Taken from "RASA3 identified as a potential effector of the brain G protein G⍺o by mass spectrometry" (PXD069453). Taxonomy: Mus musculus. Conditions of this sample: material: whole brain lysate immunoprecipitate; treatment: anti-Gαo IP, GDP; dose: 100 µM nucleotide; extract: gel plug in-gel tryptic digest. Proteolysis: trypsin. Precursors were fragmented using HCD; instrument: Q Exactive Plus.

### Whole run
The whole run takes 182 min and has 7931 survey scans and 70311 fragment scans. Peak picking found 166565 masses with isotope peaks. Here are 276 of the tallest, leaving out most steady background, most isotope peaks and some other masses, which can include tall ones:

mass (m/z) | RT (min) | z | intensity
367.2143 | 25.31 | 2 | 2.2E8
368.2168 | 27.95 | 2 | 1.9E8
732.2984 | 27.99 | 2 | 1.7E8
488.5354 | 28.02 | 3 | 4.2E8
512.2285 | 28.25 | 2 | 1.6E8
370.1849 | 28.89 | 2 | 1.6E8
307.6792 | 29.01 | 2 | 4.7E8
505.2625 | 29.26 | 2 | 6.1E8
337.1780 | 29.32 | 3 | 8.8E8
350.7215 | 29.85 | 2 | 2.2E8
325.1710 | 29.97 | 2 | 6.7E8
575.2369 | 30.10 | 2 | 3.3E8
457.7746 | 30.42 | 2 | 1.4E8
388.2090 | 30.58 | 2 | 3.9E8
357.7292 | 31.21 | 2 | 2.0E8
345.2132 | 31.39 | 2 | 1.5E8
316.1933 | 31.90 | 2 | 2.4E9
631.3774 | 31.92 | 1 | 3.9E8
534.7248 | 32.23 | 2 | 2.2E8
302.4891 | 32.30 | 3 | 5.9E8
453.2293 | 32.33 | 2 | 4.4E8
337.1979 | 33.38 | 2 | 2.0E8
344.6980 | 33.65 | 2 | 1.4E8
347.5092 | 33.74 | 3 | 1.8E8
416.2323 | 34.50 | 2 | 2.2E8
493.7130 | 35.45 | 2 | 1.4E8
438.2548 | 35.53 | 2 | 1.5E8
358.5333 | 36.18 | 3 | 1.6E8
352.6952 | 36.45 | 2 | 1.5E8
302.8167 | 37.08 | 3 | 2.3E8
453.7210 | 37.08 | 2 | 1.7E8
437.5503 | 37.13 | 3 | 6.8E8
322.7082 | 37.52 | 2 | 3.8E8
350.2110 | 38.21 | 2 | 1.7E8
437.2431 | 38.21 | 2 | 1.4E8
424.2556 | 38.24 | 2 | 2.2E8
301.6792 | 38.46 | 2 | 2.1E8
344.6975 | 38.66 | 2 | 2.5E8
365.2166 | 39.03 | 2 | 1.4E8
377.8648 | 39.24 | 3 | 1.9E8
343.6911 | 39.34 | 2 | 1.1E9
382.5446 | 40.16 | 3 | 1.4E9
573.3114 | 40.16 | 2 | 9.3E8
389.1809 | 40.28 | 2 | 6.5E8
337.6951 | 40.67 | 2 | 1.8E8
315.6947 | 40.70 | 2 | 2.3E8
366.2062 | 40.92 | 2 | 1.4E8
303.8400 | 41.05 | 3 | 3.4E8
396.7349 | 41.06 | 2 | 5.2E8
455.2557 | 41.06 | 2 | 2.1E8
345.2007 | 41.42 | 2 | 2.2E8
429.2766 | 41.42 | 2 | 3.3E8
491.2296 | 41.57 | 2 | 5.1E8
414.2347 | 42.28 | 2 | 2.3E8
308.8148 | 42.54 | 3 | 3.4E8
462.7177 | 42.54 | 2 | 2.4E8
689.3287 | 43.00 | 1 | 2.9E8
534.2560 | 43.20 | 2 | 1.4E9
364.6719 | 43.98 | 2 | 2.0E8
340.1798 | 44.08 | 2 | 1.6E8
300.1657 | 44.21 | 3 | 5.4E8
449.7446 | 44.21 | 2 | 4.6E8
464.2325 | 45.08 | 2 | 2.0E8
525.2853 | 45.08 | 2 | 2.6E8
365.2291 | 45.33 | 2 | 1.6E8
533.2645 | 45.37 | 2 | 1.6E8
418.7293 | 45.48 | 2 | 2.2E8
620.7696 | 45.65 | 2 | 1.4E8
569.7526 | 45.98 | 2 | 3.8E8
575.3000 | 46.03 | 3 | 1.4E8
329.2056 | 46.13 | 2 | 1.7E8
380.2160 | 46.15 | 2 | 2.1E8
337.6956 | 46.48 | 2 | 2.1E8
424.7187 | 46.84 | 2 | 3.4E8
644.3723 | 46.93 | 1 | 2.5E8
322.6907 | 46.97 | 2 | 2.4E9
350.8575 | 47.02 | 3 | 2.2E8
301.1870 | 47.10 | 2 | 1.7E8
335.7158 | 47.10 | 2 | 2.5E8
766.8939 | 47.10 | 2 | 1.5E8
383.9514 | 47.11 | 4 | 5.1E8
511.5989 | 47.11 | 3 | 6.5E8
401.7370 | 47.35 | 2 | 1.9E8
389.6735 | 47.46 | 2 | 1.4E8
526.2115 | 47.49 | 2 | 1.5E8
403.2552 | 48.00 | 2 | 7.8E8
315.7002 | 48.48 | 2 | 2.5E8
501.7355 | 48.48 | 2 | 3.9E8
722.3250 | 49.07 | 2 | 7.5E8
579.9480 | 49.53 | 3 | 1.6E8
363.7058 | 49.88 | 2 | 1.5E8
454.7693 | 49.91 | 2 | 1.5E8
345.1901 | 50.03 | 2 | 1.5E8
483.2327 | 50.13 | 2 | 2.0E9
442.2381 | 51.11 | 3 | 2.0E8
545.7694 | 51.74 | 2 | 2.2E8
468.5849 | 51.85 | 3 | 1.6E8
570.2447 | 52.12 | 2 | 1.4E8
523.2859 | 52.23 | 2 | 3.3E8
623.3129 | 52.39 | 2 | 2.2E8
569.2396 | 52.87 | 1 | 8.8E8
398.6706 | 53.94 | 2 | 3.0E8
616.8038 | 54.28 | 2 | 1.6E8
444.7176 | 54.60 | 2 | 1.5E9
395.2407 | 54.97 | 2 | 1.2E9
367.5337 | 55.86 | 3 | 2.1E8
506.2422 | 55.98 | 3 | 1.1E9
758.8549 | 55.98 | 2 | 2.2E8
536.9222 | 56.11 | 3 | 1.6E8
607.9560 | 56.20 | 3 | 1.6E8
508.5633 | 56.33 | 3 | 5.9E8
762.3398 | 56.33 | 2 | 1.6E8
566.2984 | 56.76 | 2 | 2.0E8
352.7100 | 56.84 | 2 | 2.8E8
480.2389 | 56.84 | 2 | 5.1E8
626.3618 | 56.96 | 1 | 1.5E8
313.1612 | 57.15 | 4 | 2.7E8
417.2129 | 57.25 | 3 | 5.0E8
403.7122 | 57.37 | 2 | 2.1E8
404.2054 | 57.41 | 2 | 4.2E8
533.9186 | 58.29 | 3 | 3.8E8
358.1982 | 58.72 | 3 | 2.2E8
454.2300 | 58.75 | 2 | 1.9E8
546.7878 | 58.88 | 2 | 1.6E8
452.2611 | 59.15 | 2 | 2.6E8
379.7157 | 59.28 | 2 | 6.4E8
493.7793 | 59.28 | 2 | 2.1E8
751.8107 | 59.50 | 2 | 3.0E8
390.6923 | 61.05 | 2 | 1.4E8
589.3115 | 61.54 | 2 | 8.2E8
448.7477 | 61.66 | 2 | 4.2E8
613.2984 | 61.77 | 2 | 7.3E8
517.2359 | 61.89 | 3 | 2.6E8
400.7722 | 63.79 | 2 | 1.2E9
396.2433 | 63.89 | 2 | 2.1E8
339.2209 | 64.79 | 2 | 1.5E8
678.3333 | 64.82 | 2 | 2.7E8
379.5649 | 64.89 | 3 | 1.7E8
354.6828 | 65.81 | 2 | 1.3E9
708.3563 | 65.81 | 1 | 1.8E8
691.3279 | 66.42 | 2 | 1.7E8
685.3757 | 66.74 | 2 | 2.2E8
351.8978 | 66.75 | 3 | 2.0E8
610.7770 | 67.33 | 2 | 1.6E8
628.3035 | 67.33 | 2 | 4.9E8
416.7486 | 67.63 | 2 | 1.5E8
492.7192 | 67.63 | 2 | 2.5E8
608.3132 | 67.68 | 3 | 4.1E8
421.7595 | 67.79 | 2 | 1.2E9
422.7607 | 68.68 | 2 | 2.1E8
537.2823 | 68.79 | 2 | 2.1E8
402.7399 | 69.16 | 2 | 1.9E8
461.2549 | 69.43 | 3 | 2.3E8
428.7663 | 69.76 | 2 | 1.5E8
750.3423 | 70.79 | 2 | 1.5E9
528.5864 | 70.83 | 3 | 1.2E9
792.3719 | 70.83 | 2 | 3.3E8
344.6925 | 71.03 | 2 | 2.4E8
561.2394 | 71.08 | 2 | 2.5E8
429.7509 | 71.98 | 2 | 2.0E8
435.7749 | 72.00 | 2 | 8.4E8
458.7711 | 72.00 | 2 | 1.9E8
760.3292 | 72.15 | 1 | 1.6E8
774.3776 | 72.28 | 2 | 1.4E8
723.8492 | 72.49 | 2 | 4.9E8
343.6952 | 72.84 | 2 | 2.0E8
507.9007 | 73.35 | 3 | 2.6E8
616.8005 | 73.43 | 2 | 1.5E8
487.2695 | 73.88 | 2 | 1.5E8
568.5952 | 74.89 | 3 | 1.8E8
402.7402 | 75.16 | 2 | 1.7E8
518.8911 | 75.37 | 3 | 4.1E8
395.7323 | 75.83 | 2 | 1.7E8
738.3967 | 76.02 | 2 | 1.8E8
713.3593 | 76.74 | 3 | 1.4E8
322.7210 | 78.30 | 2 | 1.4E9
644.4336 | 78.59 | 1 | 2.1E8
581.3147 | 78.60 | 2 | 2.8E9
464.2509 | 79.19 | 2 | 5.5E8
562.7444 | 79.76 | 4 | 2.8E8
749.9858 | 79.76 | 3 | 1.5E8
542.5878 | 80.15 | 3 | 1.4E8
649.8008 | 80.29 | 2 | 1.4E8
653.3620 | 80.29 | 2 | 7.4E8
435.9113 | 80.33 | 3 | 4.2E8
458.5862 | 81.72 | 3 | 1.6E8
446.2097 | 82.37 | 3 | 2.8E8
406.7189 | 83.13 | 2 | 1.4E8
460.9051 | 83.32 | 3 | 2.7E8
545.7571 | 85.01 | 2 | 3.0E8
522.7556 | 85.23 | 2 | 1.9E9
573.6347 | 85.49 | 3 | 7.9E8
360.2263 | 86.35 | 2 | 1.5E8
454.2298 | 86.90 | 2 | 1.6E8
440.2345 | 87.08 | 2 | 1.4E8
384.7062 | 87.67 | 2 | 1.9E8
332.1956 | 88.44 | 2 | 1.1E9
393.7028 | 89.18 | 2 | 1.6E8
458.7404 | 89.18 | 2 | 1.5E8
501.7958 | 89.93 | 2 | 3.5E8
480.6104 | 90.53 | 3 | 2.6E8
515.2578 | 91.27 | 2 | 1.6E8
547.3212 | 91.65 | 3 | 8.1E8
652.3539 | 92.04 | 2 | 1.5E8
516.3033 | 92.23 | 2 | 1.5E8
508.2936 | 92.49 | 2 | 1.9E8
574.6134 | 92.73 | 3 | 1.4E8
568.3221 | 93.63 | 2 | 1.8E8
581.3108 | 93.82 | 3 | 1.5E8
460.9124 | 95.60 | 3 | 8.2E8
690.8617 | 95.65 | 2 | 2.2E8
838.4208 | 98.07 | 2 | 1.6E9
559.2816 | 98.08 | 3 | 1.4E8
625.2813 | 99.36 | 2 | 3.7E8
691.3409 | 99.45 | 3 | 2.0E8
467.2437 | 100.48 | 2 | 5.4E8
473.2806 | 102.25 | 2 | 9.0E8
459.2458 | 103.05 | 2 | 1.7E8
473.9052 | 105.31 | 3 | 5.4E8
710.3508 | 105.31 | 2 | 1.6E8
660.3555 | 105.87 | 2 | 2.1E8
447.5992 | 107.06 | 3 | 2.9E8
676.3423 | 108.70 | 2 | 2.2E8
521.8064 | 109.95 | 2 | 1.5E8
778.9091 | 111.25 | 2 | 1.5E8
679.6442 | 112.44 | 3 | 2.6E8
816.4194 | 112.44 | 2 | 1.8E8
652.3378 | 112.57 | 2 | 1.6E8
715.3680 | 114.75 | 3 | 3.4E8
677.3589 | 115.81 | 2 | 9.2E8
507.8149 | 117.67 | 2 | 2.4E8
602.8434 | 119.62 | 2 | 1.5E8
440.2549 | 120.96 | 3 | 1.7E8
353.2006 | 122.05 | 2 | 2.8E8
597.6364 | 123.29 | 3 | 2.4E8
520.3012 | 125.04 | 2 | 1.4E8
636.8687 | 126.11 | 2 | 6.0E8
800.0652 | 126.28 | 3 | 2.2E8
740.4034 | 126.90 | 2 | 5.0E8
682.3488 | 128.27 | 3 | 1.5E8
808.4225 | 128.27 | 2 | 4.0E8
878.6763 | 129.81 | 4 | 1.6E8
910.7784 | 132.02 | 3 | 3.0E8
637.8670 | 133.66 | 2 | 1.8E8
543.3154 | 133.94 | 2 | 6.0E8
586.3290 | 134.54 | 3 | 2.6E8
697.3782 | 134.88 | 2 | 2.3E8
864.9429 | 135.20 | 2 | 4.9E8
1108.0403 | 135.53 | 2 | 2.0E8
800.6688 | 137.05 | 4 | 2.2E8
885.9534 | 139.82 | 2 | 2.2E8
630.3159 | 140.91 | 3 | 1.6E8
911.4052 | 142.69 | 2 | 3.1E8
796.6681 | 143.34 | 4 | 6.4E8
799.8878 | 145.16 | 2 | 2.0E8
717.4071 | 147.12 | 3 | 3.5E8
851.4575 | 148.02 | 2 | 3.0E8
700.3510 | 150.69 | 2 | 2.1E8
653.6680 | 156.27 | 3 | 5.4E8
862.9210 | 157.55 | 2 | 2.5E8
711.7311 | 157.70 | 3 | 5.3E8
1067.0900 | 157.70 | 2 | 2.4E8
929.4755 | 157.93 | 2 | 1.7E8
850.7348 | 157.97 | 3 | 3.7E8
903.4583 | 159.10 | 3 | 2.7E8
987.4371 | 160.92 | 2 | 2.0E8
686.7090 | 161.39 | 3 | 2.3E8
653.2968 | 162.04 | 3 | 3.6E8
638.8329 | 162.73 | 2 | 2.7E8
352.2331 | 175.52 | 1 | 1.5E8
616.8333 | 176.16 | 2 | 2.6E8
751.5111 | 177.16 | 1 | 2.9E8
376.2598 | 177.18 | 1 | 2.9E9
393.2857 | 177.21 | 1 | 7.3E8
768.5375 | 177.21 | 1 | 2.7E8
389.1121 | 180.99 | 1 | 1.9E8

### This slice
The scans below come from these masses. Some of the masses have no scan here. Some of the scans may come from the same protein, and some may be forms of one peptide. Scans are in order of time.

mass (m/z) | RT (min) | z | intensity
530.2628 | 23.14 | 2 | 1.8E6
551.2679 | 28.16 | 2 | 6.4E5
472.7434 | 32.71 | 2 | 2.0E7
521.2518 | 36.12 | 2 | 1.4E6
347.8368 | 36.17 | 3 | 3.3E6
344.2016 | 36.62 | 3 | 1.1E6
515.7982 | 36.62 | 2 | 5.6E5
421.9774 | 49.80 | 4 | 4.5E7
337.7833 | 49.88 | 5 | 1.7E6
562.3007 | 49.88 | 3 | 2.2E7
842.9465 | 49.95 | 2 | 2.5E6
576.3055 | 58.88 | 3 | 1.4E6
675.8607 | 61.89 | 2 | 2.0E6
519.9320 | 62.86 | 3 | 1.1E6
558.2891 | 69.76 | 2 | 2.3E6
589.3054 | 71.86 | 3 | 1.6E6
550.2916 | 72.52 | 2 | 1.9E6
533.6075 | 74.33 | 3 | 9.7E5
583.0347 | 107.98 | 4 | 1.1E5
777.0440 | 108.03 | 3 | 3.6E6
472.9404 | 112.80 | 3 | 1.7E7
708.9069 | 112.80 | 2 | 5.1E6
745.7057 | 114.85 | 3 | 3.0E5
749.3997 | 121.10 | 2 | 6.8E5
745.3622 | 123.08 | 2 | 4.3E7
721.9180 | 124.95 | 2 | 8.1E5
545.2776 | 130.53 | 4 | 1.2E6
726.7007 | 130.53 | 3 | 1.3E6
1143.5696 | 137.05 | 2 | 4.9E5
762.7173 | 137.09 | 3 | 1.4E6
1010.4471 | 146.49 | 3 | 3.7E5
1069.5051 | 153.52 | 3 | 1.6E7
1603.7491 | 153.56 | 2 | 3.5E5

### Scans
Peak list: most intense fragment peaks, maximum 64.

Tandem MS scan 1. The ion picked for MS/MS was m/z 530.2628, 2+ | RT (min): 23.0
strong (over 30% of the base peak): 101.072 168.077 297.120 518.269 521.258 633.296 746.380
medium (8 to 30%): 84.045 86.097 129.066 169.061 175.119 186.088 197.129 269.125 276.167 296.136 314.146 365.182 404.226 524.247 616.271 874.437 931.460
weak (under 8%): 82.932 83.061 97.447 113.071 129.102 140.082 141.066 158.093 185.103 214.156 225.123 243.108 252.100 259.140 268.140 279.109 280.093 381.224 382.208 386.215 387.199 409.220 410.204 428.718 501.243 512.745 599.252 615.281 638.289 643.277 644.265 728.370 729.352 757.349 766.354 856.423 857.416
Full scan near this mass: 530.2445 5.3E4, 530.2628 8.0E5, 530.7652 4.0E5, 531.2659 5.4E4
Candidate: QGQIDNQTR
Estimated probability: 99%
Not ruled out: none in contention
Source protein: Spectrin alpha chain, non-erythrocytic 1 (Sptan1, P16546)
Peak labels: 633.296 y5 | 297.120 b3-17 | 518.269 y4 | 521.258 precursor-18(2+) | 746.380 y6 | 101.072 a1 | 168.077 b2-18 | 186.088 b2 | 874.437 y7 | 84.045 imm(Q-17) | 86.097 imm(L/I) | 365.182 y6-17(2+) | 175.119 y1 | 314.146 b3 | 276.167 y2 | 931.460 y8 | 169.061 b2-17 | 404.226 y3 | 296.136 b3-18 | 524.247 b5-18 | 616.271 y5-17 | 428.718 y7-18(2+) | 409.220 b4-18 | 158.093 a2 | 501.243 y4-17 | 615.281 y5-18 | 857.416 y7-17 | 387.199 y3-17 | 410.204 b4-17 | 259.140 y2-17 | 729.352 y6-17 | 856.423 y7-18 | 728.370 y6-18 | 386.215 y3-18 | 243.108 int NQ | 766.354 b7-18 | 638.289 b6-18

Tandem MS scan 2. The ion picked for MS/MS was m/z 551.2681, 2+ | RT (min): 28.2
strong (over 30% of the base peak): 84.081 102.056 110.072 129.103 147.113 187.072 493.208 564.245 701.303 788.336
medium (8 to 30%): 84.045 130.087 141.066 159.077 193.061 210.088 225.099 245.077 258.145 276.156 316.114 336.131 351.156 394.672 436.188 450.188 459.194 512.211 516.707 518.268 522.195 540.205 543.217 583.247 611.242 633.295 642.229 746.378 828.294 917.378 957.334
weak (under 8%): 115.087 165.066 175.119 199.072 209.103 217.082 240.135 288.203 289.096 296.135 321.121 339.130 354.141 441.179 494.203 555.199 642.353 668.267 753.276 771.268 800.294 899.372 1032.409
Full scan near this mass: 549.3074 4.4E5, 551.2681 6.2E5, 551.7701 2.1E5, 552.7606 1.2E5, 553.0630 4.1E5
Candidate: [Acetyl]-QGQIDNQTR
Estimated probability: 25%
Not ruled out: none in contention
Source protein: Spectrin alpha chain, non-erythrocytic 1 (Sptan1, P16546), if the peptide is right
Peak labels: 633.295 y5 | 746.378 y6 | 518.268 y4 | 84.045 imm(Q-17) | 210.088 b2-18 | 175.119 y1 | 339.130 b3-17

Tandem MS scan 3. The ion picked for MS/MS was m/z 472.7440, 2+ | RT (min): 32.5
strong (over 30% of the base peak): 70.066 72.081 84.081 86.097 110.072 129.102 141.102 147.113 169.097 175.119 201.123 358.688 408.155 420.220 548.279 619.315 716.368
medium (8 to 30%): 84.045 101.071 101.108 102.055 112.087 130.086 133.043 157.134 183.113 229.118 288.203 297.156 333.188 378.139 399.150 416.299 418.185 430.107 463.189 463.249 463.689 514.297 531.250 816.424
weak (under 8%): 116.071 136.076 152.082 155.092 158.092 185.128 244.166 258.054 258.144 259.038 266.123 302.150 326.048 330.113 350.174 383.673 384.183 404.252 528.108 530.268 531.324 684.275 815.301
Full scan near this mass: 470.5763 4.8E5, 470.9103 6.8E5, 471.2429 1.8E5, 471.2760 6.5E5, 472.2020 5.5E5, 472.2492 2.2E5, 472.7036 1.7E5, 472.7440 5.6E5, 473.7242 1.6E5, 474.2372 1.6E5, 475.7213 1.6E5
Candidate: LDPAQSASR
Estimated probability: 99%
Not ruled out: none in contention
Source protein: Spectrin alpha chain, non-erythrocytic 1 (Sptan1, P16546)
Peak labels: 70.066 imm(P) | 86.097 imm(L/I) | 358.688 y7(2+) | 716.368 y7 | 548.279 y5 | 619.315 y6 | 175.119 y1 | 420.220 y4 | 169.097 int PA | 201.123 a2 | 141.102 int PA-28 | 229.118 b2 | 297.156 int PAQ | 101.071 imm(Q) | 112.087 imm(R-17) | 84.045 imm(Q-17) | 531.250 y5-17 | 333.188 y3 | 158.092 y1-17 | 350.174 y7-17(2+) | 530.268 y5-18

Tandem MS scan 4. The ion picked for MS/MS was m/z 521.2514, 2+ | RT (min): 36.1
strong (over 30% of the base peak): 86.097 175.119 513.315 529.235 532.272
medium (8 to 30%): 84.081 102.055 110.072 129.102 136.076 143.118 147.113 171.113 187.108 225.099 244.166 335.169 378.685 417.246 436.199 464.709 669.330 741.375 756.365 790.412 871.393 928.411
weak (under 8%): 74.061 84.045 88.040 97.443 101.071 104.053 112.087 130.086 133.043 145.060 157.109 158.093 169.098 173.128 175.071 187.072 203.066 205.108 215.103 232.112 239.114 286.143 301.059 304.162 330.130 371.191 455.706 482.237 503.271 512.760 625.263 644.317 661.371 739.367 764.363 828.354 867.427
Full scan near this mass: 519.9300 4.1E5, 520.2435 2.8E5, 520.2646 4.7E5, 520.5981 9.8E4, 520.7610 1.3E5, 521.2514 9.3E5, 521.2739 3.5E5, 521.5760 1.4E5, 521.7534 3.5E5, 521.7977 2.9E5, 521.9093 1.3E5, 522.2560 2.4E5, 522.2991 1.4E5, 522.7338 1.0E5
Candidate: LGDSHDLQ[Deamidated]R
Estimated probability: 99%
Not ruled out: none in contention
Source protein: Spectrin alpha chain, non-erythrocytic 1 (Sptan1, P16546)
Peak labels: 86.097 imm(L/I) | 175.119 y1 | 532.272 y4 | 464.709 y8(2+) | 110.072 imm(H) | 928.411 y8 | 756.365 y6 | 417.246 y3 | 669.330 y5 | 335.169 y5(2+) | 171.113 b2 | 378.685 y6(2+) | 871.393 y7 | 225.099 int SH | 436.199 y7(2+) | 143.118 a2 | 286.143 b3 | 455.706 y8-18(2+) | 625.263 b6 | 304.162 y2 | 88.040 imm(D) | 112.087 imm(R-17) | 158.093 y1-17 | 203.066 int DS | 157.109 y1-18 | 175.071 int DS-28

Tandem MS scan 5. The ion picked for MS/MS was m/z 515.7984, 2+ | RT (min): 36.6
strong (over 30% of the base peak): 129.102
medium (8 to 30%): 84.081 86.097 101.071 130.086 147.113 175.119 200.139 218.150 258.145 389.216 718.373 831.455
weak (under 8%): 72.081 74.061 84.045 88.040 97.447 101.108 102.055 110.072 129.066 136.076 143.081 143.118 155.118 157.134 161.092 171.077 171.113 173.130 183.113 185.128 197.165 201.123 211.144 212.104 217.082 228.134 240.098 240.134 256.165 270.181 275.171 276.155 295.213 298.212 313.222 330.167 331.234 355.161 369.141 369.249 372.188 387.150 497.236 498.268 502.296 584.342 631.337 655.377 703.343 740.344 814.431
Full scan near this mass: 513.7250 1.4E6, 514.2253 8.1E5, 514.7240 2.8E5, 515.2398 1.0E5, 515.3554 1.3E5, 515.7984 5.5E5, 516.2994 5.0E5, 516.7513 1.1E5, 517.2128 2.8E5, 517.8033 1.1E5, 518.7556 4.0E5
Candidate: AKLSELNQK
Estimated probability: 99%
Not ruled out: none in contention
Source protein: Spectrin alpha chain, non-erythrocytic 1 (Sptan1, P16546)
Peak labels: 129.102 y1-18 | 84.081 imm(K-17) | 831.455 y7 | 200.139 b2 | 718.373 y6 | 86.097 imm(L/I) | 147.113 y1 | 101.071 imm(Q) | 258.145 y2-17 | 130.086 y1-17 | 389.216 y3 | 313.222 b3 | 84.045 imm(E-18) | 502.296 y4 | 295.213 b3-18 | 102.055 imm(E) | 631.337 y5 | 372.188 y3-17 | 814.431 y7-17 | 183.113 b2-17 | 330.167 int LSE | 275.171 y2 | 101.108 imm(K)

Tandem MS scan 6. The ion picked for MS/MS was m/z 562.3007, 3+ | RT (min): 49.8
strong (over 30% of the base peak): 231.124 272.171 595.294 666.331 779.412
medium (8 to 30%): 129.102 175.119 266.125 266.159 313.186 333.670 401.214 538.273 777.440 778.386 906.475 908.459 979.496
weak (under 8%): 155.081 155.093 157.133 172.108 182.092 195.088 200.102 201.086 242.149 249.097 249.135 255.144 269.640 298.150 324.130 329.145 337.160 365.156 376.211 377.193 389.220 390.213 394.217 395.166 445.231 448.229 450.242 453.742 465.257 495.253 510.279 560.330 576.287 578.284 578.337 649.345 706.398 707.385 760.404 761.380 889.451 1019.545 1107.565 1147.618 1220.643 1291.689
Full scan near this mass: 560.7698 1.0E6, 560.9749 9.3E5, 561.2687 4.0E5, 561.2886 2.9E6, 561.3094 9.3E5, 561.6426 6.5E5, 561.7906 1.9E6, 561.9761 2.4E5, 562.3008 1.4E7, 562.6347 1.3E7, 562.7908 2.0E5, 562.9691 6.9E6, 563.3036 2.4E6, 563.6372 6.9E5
Candidate: KHQALQAEIAGHEPR
Estimated probability: 99%
Not ruled out: none in contention
Source protein: Spectrin alpha chain, non-erythrocytic 1 (Sptan1, P16546)
Peak labels: 666.331 y6 | 272.171 y2 | 595.294 y5 | 779.412 y7 | 906.475 b8 | 908.459 y8 | 979.496 y9 | 538.273 y4 | 401.214 y3 | 175.119 y1 | 266.125 int HQ | 266.159 b2 | 313.186 int QAL | 777.440 b7 | 333.670 y6(2+) | 395.166 int AGHE | 706.398 b6 | 269.640 y4(2+) | 200.102 int QA | 298.150 y5(2+) | 889.451 b8-17 | 450.242 int HQAL | 201.086 int AE | 453.742 b8(2+) | 465.257 b4 | 1107.565 y10 | 390.213 y7(2+) | 172.108 int QA-28 | 1291.689 y12 | 195.088 int GH | 376.211 b3-18 | 242.149 int LQ | 1220.643 y11 | 337.160 int HQA | 510.279 b9(2+) | 324.130 int GHE | 377.193 b3-17 | 560.330 b5-18 | 448.229 b4-17 | 1147.618 b11 | 329.145 int QAE | 578.337 b5 | 394.217 b3 | 445.231 b8-17(2+) | 255.144 y2-17 | 249.135 b2-17 | 760.404 b7-17 | 389.220 b7(2+)

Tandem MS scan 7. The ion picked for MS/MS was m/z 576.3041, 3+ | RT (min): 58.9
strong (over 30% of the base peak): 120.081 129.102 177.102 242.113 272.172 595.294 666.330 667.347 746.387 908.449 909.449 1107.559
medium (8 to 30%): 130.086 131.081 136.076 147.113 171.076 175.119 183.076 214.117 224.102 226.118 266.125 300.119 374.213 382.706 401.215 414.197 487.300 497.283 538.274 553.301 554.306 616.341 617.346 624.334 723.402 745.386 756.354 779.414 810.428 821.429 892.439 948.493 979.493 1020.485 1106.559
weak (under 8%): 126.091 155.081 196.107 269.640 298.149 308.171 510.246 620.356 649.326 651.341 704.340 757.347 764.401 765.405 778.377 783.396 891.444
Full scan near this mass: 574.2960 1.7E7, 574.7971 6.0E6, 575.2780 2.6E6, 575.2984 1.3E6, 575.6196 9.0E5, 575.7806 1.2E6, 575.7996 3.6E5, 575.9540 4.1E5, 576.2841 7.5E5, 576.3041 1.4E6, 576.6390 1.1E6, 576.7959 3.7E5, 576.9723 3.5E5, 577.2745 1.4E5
Candidate: [Acetyl]-KHQALQAEIAGHEPR
Estimated probability: 30%
Not ruled out: K[Acetyl]HQALQAEIAGHEPR (prob. 5%)
Too few site-determining ions to place the modification firmly.
Source protein: Spectrin alpha chain, non-erythrocytic 1 (Sptan1, P16546), if the peptide is right
Peak labels (top candidate): 666.330 y6 | 272.172 y2 | 595.294 y5 | 908.449 y8 | 1107.559 y10 | 779.414 y7 | 175.119 y1 | 979.493 y9 | 948.493 b8 | 538.274 y4 | 401.215 y3 | 266.125 int AGH | 269.640 y4(2+) | 308.171 b2 | 620.356 b5 | 298.149 y5(2+)

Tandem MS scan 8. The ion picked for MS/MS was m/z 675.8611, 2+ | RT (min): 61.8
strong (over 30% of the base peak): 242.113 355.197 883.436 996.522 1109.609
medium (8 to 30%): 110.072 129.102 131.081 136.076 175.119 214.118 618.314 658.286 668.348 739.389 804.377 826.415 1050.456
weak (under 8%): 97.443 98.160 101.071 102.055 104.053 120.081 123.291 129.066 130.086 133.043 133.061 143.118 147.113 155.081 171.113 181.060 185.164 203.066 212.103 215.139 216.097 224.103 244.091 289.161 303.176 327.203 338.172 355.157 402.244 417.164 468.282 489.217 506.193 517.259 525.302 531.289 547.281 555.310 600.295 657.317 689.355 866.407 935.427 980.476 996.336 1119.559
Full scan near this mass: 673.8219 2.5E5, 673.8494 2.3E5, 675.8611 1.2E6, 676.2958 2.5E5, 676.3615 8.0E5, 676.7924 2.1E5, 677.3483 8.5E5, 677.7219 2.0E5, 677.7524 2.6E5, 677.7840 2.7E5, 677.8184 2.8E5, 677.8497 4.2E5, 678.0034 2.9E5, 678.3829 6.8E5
Candidate: [Delta:H(2)C(2)]-SQLLGSAHEVQR
Estimated probability: 80%
Not ruled out: none in contention
Source protein: Spectrin alpha chain, non-erythrocytic 1 (Sptan1, P16546), if the peptide is right
Peak labels: 242.113 b2 | 883.436 y8 | 355.197 b3 | 996.522 y9 | 1109.609 y10 | 214.118 a2 | 175.119 y1 | 826.415 y7 | 668.348 y5 | 110.072 imm(H) | 739.389 y6 | 102.055 imm(E) | 101.071 imm(Q) | 224.103 b2-18 | 531.289 y4 | 303.176 y2 | 555.310 y10(2+) | 402.244 y3 | 866.407 y8-17 | 525.302 b5 | 171.113 int LG | 216.097 int GSA | 338.172 b3-17 | 468.282 b4 | 327.203 a3 | 143.118 int LG-28

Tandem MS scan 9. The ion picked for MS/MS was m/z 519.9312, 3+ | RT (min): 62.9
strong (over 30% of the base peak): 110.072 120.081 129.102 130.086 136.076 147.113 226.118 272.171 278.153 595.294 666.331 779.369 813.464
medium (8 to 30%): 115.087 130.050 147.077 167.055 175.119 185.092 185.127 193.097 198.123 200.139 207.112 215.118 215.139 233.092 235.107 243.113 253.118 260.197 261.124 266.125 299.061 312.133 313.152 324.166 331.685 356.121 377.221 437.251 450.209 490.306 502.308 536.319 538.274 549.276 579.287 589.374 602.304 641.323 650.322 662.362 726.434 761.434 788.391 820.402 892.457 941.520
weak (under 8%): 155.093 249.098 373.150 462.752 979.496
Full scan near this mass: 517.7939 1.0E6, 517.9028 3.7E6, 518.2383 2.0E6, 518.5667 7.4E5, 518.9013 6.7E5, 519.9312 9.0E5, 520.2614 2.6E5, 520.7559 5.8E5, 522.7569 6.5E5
Relative to scan 6, this peptide measures about 127.11 Da lighter. Shared peaks include scan 6's y1, y2, y4, y5, y6 and y9. Shifted by that mass: that scan's b6 to 579.287 (b5 here), b7 to 650.322 (b6 here), b8 to 779.369 (b7 here).
Candidate: HQALQ[Deamidated]AEIAGHEPR
Estimated probability: 95%
Not ruled out: none in contention
Source protein: Spectrin alpha chain, non-erythrocytic 1 (Sptan1, P16546)
Peak labels: 110.072 imm(H) | 666.331 y6 | 272.171 y2 | 595.294 y5 | 779.369 b7 | 175.119 y1 | 579.287 b5 | 650.322 b6 | 266.125 b2 | 892.457 b8 | 538.274 y4 | 261.124 y4-17(2+) | 602.304 y11-18(2+) | 249.098 b2-17 | 979.496 y9

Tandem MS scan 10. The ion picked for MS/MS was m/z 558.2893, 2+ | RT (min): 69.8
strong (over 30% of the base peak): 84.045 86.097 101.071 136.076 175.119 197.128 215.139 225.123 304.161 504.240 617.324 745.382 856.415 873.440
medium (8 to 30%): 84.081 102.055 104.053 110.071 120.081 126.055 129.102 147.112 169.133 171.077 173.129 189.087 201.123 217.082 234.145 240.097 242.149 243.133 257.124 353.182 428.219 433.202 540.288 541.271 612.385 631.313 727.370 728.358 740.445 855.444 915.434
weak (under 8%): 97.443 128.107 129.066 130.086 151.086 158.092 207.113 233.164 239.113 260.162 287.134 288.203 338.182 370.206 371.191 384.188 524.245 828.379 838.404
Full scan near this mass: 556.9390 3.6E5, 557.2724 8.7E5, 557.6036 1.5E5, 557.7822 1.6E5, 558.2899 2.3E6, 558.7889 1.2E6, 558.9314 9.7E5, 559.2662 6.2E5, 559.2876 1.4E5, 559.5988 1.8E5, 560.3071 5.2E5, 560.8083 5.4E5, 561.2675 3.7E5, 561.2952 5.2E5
Candidate: [Acetyl]-SLQQLAEER
Estimated probability: 85%
Not ruled out: none in contention
Source protein: Spectrin alpha chain, non-erythrocytic 1 (Sptan1, P16546)
Peak labels: 86.097 imm(L/I) | 215.139 a2 | 873.440 y7 | 745.382 y6 | 175.119 y1 | 504.240 y4 | 617.324 y5 | 225.123 b2-18 | 101.071 imm(Q) | 856.415 y7-17 | 304.161 y2 | 84.045 imm(E-18) | 102.055 a1 | 433.202 y3 | 728.358 y6-17 | 353.182 b3-18 | 243.133 b2 | 727.370 y6-18 | 242.149 int LQ | 257.124 int QQ | 428.219 y7-18(2+) | 158.092 y1-17 | 371.191 b3 | 370.206 int LQQ | 287.134 y2-17

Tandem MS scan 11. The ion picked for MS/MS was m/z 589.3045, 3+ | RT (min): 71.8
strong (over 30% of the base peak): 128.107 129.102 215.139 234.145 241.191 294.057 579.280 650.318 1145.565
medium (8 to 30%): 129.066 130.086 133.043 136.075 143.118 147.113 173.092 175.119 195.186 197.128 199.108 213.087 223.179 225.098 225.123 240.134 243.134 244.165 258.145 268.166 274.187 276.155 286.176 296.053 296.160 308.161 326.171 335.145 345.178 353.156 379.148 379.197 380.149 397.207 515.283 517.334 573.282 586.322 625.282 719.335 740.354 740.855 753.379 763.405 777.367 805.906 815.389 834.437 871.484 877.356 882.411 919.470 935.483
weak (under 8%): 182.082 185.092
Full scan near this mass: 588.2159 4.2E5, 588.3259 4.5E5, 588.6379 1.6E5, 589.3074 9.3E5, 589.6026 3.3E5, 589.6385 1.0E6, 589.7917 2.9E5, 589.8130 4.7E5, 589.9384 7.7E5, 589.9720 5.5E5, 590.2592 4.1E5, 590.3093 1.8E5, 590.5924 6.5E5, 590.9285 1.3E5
Candidate: [Acetyl]-LIQSHPESAEDLKEK
Estimated probability: 40%
Not ruled out: none in contention
Source protein: Spectrin alpha chain, non-erythrocytic 1 (Sptan1, P16546), if the peptide is right
Peak labels: 128.107 a1 | 129.102 y1-18 | 241.191 a2 | 1145.565 y10 | 625.282 b11(2+) | 147.113 y1 | 130.086 y1-17 | 258.145 y2-18 | 740.855 y13-17(2+) | 517.334 y4 | 353.156 int QSH | 919.470 y8 | 276.155 y2 | 335.145 int QSH-18 | 573.282 y10(2+) | 805.906 y14(2+) | 740.354 y13-18(2+)

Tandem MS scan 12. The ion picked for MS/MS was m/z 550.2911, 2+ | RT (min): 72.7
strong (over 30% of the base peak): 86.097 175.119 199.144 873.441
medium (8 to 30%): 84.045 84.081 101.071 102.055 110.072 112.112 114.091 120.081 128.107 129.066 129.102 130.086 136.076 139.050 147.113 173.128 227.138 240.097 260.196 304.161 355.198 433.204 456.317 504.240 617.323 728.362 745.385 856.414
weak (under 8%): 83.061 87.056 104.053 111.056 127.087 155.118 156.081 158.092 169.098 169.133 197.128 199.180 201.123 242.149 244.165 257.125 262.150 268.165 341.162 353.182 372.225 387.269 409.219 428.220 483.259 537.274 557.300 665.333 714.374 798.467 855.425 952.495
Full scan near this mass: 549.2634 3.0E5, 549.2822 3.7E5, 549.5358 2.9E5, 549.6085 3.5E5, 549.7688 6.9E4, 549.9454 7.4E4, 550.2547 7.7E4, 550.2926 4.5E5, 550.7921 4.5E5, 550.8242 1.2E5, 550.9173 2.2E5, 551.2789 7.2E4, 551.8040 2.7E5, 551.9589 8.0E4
Against scan 10, this peptide measures about 16.00 Da lighter. Shared peaks include scan 10's y1, y2, y3, y4, y5, y6 and y7. Moved by the same mass: that scan's b2 to 227.138, b3 to 355.198.
Candidate: [Delta:H(2)C(2)]-SLQQLAEER
Estimated probability: 80%
Not ruled out: none in contention
Source protein: Spectrin alpha chain, non-erythrocytic 1 (Sptan1, P16546), if the peptide is right
Peak labels: 199.144 a2 | 86.097 imm(L/I) | 873.441 y7 | 175.119 y1 | 504.240 y4 | 745.385 y6 | 101.071 imm(Q) | 617.323 y5 | 227.138 b2 | 84.045 imm(E-18) | 304.161 y2 | 856.414 y7-17 | 355.198 b3 | 433.204 y3 | 102.055 imm(E) | 728.362 y6-17 | 257.125 int QQ | 855.425 y7-18 | 428.220 y7-18(2+) | 483.259 b4 | 158.092 y1-17 | 242.149 int LQ

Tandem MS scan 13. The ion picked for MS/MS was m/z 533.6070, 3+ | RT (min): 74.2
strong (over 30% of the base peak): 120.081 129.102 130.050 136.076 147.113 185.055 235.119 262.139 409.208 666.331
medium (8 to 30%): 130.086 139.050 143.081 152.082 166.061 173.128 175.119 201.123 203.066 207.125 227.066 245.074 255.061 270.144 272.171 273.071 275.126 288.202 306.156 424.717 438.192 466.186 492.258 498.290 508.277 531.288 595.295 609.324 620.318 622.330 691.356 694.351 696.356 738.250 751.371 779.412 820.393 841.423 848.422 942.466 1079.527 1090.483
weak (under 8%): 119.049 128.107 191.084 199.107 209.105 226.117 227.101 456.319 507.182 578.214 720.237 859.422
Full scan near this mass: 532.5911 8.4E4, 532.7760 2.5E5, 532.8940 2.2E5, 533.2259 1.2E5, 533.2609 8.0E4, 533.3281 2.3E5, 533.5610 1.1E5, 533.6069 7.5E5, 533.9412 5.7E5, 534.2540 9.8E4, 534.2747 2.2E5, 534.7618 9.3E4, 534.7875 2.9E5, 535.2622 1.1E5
Candidate: [Acetyl]-HQALQAEIAGHEPR
Estimated probability: 35%
Not ruled out: none in contention
Source protein: Spectrin alpha chain, non-erythrocytic 1 (Sptan1, P16546), if the peptide is right
Peak labels: 666.331 y6 | 175.119 y1 | 272.171 y2 | 595.295 y5 | 820.393 b7 | 152.082 a1 | 779.412 y7 | 620.318 b5 | 691.356 b6 | 492.258 b4

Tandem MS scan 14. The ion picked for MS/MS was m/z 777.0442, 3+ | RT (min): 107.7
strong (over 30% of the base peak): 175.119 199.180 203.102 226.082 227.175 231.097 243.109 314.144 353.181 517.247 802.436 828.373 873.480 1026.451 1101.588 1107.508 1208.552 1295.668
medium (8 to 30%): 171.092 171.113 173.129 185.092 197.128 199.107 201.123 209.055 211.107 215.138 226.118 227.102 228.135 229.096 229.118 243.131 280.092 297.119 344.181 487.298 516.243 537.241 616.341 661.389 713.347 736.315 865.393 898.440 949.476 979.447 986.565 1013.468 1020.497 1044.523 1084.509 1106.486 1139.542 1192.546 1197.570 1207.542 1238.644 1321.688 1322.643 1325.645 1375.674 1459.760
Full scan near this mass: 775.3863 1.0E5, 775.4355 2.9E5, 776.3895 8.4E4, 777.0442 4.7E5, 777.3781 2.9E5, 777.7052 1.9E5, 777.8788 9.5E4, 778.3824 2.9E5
Candidate: NQALNTDNYGHDLASVQ[Deamidated]ALQR
Estimated probability: 95%
Not ruled out: none in contention
Source protein: Spectrin alpha chain, non-erythrocytic 1 (Sptan1, P16546)
Peak labels: 243.109 b2 | 314.144 b3 | 226.082 b2-17 | 175.119 y1 | 873.480 y8 | 1295.668 y12 | 1101.588 y10 | 802.436 y7 | 1238.644 y11 | 487.298 y4 | 986.565 y9 | 297.119 b3-17 | 616.341 y5

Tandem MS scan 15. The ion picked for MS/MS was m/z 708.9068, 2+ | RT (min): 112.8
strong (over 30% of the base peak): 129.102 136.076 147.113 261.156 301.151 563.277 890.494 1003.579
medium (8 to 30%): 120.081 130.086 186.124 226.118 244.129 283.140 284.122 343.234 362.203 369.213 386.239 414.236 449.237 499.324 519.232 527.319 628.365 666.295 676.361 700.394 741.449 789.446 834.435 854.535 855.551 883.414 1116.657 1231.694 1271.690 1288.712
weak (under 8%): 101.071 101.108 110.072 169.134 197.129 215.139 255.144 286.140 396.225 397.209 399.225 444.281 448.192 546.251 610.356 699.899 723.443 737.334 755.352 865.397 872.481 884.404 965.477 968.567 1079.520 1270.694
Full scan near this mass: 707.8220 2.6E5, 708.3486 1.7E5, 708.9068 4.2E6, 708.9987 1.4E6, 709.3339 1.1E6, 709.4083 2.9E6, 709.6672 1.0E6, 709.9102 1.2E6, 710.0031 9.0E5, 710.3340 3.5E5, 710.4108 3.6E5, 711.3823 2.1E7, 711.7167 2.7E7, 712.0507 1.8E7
Candidate: KGDILTLLNSTNK
Estimated probability: 99%
Not ruled out: none in contention
Source protein: Spectrin alpha chain, non-erythrocytic 1 (Sptan1, P16546)
Peak labels: 129.102 y1-18 | 890.494 y8 | 1003.579 y9 | 301.151 b3 | 563.277 y5 | 147.113 y1 | 261.156 y2 | 1288.712 y12 | 676.361 y6 | 527.319 b5 | 789.446 y7 | 414.236 b4 | 386.239 a4 | 741.449 b7 | 499.324 a5 | 854.535 b8 | 449.237 y4 | 130.086 y1-17 | 1116.657 y10 | 700.394 precursor-17(2+) | 362.203 y3 | 283.140 b3-18 | 1231.694 y11 | 244.129 y2-17 | 628.365 b6 | 284.122 b3-17 | 1271.690 y12-17 | 186.124 b2 | 723.443 b7-18 | 610.356 b6-18 | 197.129 int LT-18 | 101.108 a1 | 396.225 b4-18 | 1270.694 b12 | 397.209 b4-17 | 215.139 int LT | 399.225 int GDIL | 699.899 precursor-18(2+) | 872.481 y8-18 | 546.251 y5-17 | 286.140 int GDI

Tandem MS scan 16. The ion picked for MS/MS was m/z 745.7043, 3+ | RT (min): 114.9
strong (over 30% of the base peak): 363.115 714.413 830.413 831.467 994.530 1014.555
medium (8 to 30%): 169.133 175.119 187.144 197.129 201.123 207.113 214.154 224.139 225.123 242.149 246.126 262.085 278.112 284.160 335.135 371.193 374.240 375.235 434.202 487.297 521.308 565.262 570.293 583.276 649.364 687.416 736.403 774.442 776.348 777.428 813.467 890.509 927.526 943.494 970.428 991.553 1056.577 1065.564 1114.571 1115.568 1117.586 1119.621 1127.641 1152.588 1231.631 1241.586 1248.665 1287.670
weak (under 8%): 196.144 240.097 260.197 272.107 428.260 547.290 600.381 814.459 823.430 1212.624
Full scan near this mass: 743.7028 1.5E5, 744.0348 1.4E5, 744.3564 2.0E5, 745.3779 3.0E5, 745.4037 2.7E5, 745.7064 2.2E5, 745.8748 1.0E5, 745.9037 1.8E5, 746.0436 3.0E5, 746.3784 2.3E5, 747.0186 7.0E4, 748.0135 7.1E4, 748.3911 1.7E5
Candidate: [Acetyl]-KHEALM[Oxidation]SDLSAYGSSIQALR
Estimated probability: 65%
Not ruled out: K[Acetyl]HEALM[Oxidation]SDLSAYGSSIQALR (prob. 5%)
Too few site-determining ions to place the modification firmly.
Source protein: Spectrin alpha chain, non-erythrocytic 1 (Sptan1, P16546), if the peptide is right
Peak labels (top candidate): 831.467 y8 | 994.530 y9 | 175.119 y1 | 813.467 y8-18 | 774.442 y7 | 1248.665 y12-17 | 687.416 y6 | 1065.564 y10 | 1152.588 y11 | 487.297 y4 | 970.428 b8 | 1241.586 b11 | 600.381 y5

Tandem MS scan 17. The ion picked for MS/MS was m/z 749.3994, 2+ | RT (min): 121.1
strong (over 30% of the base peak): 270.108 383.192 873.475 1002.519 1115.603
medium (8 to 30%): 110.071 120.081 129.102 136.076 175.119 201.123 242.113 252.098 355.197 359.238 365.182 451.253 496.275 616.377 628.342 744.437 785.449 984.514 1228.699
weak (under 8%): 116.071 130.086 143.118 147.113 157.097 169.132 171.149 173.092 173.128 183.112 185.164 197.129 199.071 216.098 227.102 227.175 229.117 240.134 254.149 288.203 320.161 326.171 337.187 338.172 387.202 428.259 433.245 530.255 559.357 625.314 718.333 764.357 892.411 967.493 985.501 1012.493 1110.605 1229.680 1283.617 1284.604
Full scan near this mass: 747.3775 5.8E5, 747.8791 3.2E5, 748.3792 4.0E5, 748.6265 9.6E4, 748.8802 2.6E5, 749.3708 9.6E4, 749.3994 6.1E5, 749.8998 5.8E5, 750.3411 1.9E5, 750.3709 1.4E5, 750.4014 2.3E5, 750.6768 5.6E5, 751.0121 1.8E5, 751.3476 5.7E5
Candidate: [Delta:H(2)C(2)]-ENLLEEQGSIALR
Estimated probability: 90%
Not ruled out: none in contention
Source protein: Spectrin alpha chain, non-erythrocytic 1 (Sptan1, P16546)
Peak labels: 270.108 b2 | 383.192 b3 | 1002.519 y9 | 873.475 y8 | 1115.603 y10 | 175.119 y1 | 616.377 y6 | 744.437 y7 | 242.113 a2 | 355.197 a3 | 201.123 int SI | 359.238 y3 | 984.514 y9-18 | 365.182 b3-18 | 496.275 b4 | 252.098 b2-18 | 288.203 y2 | 227.175 int LL | 625.314 b5 | 173.128 int SI-28 | 559.357 y5 | 985.501 y9-17 | 183.112 int SI-18

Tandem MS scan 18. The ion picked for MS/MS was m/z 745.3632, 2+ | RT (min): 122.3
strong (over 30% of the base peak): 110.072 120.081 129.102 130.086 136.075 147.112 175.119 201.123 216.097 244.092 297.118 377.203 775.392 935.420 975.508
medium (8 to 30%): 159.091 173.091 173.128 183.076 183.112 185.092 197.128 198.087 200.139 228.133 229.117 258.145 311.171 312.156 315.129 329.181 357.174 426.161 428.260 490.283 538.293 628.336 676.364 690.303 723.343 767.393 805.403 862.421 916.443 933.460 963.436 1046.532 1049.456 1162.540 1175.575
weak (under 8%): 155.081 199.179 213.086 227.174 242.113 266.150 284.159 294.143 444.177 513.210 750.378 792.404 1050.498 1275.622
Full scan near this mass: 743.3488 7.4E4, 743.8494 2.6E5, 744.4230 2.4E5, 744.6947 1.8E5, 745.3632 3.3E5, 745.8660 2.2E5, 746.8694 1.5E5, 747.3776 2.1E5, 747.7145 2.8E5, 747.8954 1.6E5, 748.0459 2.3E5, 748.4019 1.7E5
Candidate: EANELQQ[Deamidated]WITEK
Estimated probability: 99%
Not ruled out: none in contention
Source protein: Spectrin alpha chain, non-erythrocytic 1 (Sptan1, P16546)
Peak labels: 129.102 y1-18 | 377.203 y3 | 147.112 y1 | 297.118 b3-18 | 130.086 y1-17 | 933.460 y7 | 426.161 b4-18 | 916.443 y7-17 | 1046.532 y8 | 173.091 a2 | 676.364 y5 | 805.403 y6 | 490.283 y4 | 357.174 int NEL | 315.129 b3 | 183.076 b2-18 | 258.145 y2-18 | 159.091 imm(W) | 1175.575 y9 | 444.177 b4

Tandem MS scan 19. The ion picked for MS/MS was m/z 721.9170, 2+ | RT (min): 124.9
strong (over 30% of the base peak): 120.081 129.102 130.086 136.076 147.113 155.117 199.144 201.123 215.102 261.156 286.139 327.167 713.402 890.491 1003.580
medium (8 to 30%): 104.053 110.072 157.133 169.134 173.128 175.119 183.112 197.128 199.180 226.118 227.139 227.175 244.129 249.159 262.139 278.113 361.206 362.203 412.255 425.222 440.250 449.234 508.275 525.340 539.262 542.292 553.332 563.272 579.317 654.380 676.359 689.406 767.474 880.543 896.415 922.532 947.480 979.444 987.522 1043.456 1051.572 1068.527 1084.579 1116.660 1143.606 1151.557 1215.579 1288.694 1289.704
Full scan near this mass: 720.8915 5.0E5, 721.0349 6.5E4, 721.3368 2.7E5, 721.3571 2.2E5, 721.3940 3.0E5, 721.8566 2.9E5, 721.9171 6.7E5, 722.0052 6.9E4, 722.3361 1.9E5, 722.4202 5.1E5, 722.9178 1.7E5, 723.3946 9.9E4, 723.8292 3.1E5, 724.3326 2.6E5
Relative to scan 15, the neutral mass is about 26.02 Da heavier. Recurring here: scan 15's y3, y4, y5, y6, y8, y9, y10 and y12. Moved by the same mass: scan 15's b3 to 327.167, b4 to 440.250, b5 to 553.332, b6 to 654.380, b7 to 767.474.
Candidate: [Delta:H(2)C(2)]-KGDILTLLNSTNK
Estimated probability: 90%
Not ruled out: none in contention
Source protein: Spectrin alpha chain, non-erythrocytic 1 (Sptan1, P16546)
Peak labels: 129.102 y1-18 | 155.117 b1 | 147.113 y1 | 286.139 int GDI | 890.491 y8 | 327.167 b3 | 261.156 y2 | 713.402 precursor-17(2+) | 130.086 y1-17 | 1003.580 y9 | 440.250 b4 | 553.332 b5 | 767.474 b7 | 880.543 b8 | 412.255 a4 | 449.234 y4 | 525.340 a5 | 563.272 y5 | 676.359 y6 | 244.129 y2-17 | 362.203 y3 | 654.380 b6 | 1289.704 y12 iso1 | 1116.660 y10 | 1288.694 y12

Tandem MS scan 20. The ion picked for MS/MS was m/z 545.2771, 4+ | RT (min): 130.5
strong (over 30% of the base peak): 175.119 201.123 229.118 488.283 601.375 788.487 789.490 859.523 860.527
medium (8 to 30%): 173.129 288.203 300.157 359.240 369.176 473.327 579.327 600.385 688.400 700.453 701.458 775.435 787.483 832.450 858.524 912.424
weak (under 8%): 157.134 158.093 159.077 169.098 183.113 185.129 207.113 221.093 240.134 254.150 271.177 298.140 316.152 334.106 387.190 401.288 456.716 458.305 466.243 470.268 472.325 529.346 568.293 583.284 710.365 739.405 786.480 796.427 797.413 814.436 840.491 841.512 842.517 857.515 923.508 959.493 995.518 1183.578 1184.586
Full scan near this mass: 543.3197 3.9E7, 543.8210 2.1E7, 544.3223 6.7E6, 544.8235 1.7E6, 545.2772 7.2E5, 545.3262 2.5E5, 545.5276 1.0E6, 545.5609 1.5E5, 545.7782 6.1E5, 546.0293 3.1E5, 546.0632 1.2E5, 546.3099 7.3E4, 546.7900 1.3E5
Candidate: KHEALMSDLSAYGSSIQ[Deamidated]ALR
Estimated probability: 99%
Not ruled out: none in contention
Source protein: Spectrin alpha chain, non-erythrocytic 1 (Sptan1, P16546)
Peak labels: 488.283 y4 | 175.119 y1 | 359.240 y3 | 688.400 y6 | 832.450 y8 | 775.435 y7 | 912.424 b8 | 288.203 y2 | 579.327 b5 | 1184.586 b11 iso1 | 271.177 y2-17 | 1183.578 b11 | 298.140 int SDL-18 | 995.518 y9 | 710.365 b6 | 814.436 y8-18 | 334.106 int MSD | 158.093 y1-17 | 583.284 b11-18(2+) | 568.293 y11-18(2+) | 316.152 int SDL | 466.243 b4 | 456.716 b8(2+) | 387.190 int DLSA

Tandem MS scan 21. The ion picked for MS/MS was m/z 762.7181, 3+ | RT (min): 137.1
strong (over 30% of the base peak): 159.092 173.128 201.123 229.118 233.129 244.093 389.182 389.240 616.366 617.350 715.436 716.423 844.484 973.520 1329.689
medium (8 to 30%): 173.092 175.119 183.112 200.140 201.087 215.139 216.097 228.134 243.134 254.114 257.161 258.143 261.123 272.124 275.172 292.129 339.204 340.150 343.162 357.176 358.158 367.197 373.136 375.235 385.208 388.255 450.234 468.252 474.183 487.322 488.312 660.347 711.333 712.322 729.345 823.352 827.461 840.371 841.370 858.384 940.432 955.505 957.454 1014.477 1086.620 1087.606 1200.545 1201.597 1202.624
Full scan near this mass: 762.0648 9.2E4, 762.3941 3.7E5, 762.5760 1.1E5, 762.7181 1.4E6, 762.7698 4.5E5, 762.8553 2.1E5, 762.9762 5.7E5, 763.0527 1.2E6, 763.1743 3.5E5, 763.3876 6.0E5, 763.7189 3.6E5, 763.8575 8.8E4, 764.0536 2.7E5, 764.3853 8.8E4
Candidate: EAALTNEEVGADLEQ[Deamidated]VEVLQK
Estimated probability: 90%
Not ruled out: none in contention
Source protein: Spectrin alpha chain, non-erythrocytic 1 (Sptan1, P16546)
Peak labels: 973.520 y8 | 201.123 int EV-28 | 844.484 y7 | 244.093 int NE | 616.366 y5 | 229.118 int EV | 715.436 y6 | 1329.689 y12 | 858.384 b8 | 272.124 b3 | 487.322 y4 | 388.255 y3 | 258.143 y2-17 | 729.345 b7 | 373.136 int NEE | 216.097 int TN | 1200.545 b12 | 957.454 b9 | 711.333 b7-18 | 474.183 int TNEE | 358.158 int EEV | 243.134 int LE | 841.370 b8-18 iso1 | 343.162 int VGAD | 940.432 b9-17 | 840.371 b8-18 | 955.505 y8-18 | 228.134 int VGA | 254.114 b3-18 | 201.087 b2 | 275.172 y2 | 712.322 b7-17 | 367.197 b4-18 | 215.139 int LT | 340.150 int EEV-18 | 385.208 b4 | 257.161 y2-18 | 1014.477 b10 | 357.176 int EVGA | 173.092 a2

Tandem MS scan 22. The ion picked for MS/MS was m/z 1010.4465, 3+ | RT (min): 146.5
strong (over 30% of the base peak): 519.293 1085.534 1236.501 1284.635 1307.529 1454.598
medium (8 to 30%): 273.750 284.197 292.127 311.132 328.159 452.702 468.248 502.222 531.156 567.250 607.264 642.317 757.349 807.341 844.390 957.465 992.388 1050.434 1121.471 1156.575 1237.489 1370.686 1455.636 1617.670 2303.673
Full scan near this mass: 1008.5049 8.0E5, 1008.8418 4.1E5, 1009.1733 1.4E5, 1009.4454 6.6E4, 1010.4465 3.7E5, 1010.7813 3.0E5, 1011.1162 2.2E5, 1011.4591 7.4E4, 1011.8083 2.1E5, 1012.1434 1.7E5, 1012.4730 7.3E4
Candidate: RQDLEDSLQAQQYFADANEAES[Formyl]WMR
Estimated probability: 85%
Not ruled out: none in contention
Source protein: Spectrin alpha chain, non-erythrocytic 1 (Sptan1, P16546)
Peak labels: 1085.534 b9 | 1307.529 y11 | 1236.501 y10 | 1284.635 b11 | 1454.598 y12 | 1050.434 y8 | 1156.575 b10 | 1617.670 y13 | 607.264 y4 | 1121.471 y9 | 807.341 y6 | 757.349 b6 | 957.465 b8 | 844.390 b7 | 642.317 b5

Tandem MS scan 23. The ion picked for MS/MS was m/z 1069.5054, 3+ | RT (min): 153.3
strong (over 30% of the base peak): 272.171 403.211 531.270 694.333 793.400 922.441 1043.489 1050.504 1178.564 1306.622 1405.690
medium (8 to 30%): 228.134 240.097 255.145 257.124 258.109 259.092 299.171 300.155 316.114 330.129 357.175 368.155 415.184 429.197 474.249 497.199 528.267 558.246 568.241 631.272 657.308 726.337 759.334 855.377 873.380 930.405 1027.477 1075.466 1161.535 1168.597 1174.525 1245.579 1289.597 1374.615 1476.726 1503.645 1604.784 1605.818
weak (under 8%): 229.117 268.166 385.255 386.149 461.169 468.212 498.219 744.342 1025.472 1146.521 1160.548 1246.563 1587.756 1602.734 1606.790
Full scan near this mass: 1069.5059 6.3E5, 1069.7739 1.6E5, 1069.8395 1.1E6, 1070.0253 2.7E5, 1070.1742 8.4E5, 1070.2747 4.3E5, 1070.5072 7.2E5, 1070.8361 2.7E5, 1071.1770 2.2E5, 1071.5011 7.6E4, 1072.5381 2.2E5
Candidate: VAEDLESEGLMAEEVQAVQQQEVYGAMPR
Estimated probability: 99%
Not ruled out: none in contention
Source protein: Spectrin alpha chain, non-erythrocytic 1 (Sptan1, P16546)
Peak labels: 272.171 y2 | 694.333 y6 | 531.270 y5 | 1306.622 y11 | 403.211 y3 | 1178.564 y10 | 1050.504 y9 | 1405.690 y12 | 793.400 y7 | 922.441 y8 | 1043.489 b10 | 1476.726 y13 | 657.308 b6 | 1289.597 y11-17 | 1174.525 b11 | 299.171 int VQA | 1604.784 y14 | 930.405 b9 | 873.380 b8 | 415.184 b4 | 228.134 int VQ | 1503.645 b14 | 528.267 b5 | 1161.535 y10-17 | 474.249 y4 | 255.145 y2-17 | 1374.615 b13 | 429.197 int AEDL | 240.097 int QE-18 | 257.124 int QQ | 726.337 b7-18 | 357.175 int EVQ | 300.155 b3 | 316.114 int AED | 855.377 b8-18 | 259.092 int EE | 258.109 int QE | 330.129 int AEE | 1025.472 b10-18 | 1160.548 y10-18 | 229.117 y4-17(2+) | 744.342 b7 | 461.169 int MAEE | 1602.734 b15 | 1587.756 y14-17

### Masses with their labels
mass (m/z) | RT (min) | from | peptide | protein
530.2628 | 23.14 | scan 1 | QGQIDNQTR | Sptan1
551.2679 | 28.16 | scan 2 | [Acetyl]-QGQIDNQTR (only a guess) | Sptan1, if the peptide is right
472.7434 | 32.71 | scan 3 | LDPAQSASR | Sptan1
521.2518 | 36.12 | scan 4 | LGDSHDLQ[Deamidated]R | Sptan1
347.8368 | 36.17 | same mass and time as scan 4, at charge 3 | LGDSHDLQ[Deamidated]R | Sptan1
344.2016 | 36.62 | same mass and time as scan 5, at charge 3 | AKLSELNQK | Sptan1
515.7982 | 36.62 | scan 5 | AKLSELNQK | Sptan1
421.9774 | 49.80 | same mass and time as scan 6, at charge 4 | KHQALQAEIAGHEPR | Sptan1
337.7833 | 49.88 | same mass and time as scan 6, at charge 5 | KHQALQAEIAGHEPR | Sptan1
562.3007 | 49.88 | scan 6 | KHQALQAEIAGHEPR | Sptan1
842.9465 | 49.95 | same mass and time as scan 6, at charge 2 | KHQALQAEIAGHEPR | Sptan1
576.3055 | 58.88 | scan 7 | [Acetyl]-KHQALQAEIAGHEPR (only a guess) | Sptan1, if the peptide is right
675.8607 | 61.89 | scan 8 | [Delta:H(2)C(2)]-SQLLGSAHEVQR (uncertain) | Sptan1, if the peptide is right
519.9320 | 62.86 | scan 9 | HQALQ[Deamidated]AEIAGHEPR | Sptan1
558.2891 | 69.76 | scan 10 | [Acetyl]-SLQQLAEER | Sptan1
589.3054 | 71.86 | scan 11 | [Acetyl]-LIQSHPESAEDLKEK (only a guess) | Sptan1, if the peptide is right
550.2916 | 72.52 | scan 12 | [Delta:H(2)C(2)]-SLQQLAEER (uncertain) | Sptan1, if the peptide is right
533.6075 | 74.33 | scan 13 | [Acetyl]-HQALQAEIAGHEPR (only a guess) | Sptan1, if the peptide is right
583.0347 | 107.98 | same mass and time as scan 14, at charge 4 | NQALNTDNYGHDLASVQ[Deamidated]ALQR | Sptan1
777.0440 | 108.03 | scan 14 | NQALNTDNYGHDLASVQ[Deamidated]ALQR | Sptan1
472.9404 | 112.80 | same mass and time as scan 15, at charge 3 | KGDILTLLNSTNK | Sptan1
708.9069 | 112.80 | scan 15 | KGDILTLLNSTNK | Sptan1
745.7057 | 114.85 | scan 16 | [Acetyl]-KHEALM[Oxidation]SDLSAYGSSIQALR (uncertain) | Sptan1, if the peptide is right
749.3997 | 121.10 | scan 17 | [Delta:H(2)C(2)]-ENLLEEQGSIALR | Sptan1
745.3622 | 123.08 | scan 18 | EANELQQ[Deamidated]WITEK | Sptan1
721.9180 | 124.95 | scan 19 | [Delta:H(2)C(2)]-KGDILTLLNSTNK | Sptan1
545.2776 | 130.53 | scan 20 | KHEALMSDLSAYGSSIQ[Deamidated]ALR | Sptan1
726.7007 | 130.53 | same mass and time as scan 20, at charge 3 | KHEALMSDLSAYGSSIQ[Deamidated]ALR | Sptan1
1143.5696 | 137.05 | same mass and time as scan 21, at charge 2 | EAALTNEEVGADLEQ[Deamidated]VEVLQK | Sptan1
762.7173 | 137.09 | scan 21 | EAALTNEEVGADLEQ[Deamidated]VEVLQK | Sptan1
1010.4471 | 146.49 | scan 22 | RQDLEDSLQAQQYFADANEAES[Formyl]WMR | Sptan1
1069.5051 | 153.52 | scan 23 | VAEDLESEGLMAEEVQAVQQQEVYGAMPR | Sptan1
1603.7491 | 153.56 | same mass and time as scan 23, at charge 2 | VAEDLESEGLMAEEVQAVQQQEVYGAMPR | Sptan1

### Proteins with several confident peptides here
- Scans 1, 3, 4, 5, 6, 9, 10, 14, 15, 17, 18, 19, 20, 21, 22 and 23: 15 peptides of Spectrin alpha chain, non-erythrocytic 1 (Sptan1, P16546). These scans cover residues 825-839, 863-871, 883-907, 931-950, 990-1002, 1024-1054, 1099-1131, 1153-1181, 1217-1225, 1253-1273 and 1335-1343 of its 2472 residues. Scans 2, 7, 8, 11, 12, 13 and 16 may belong here too.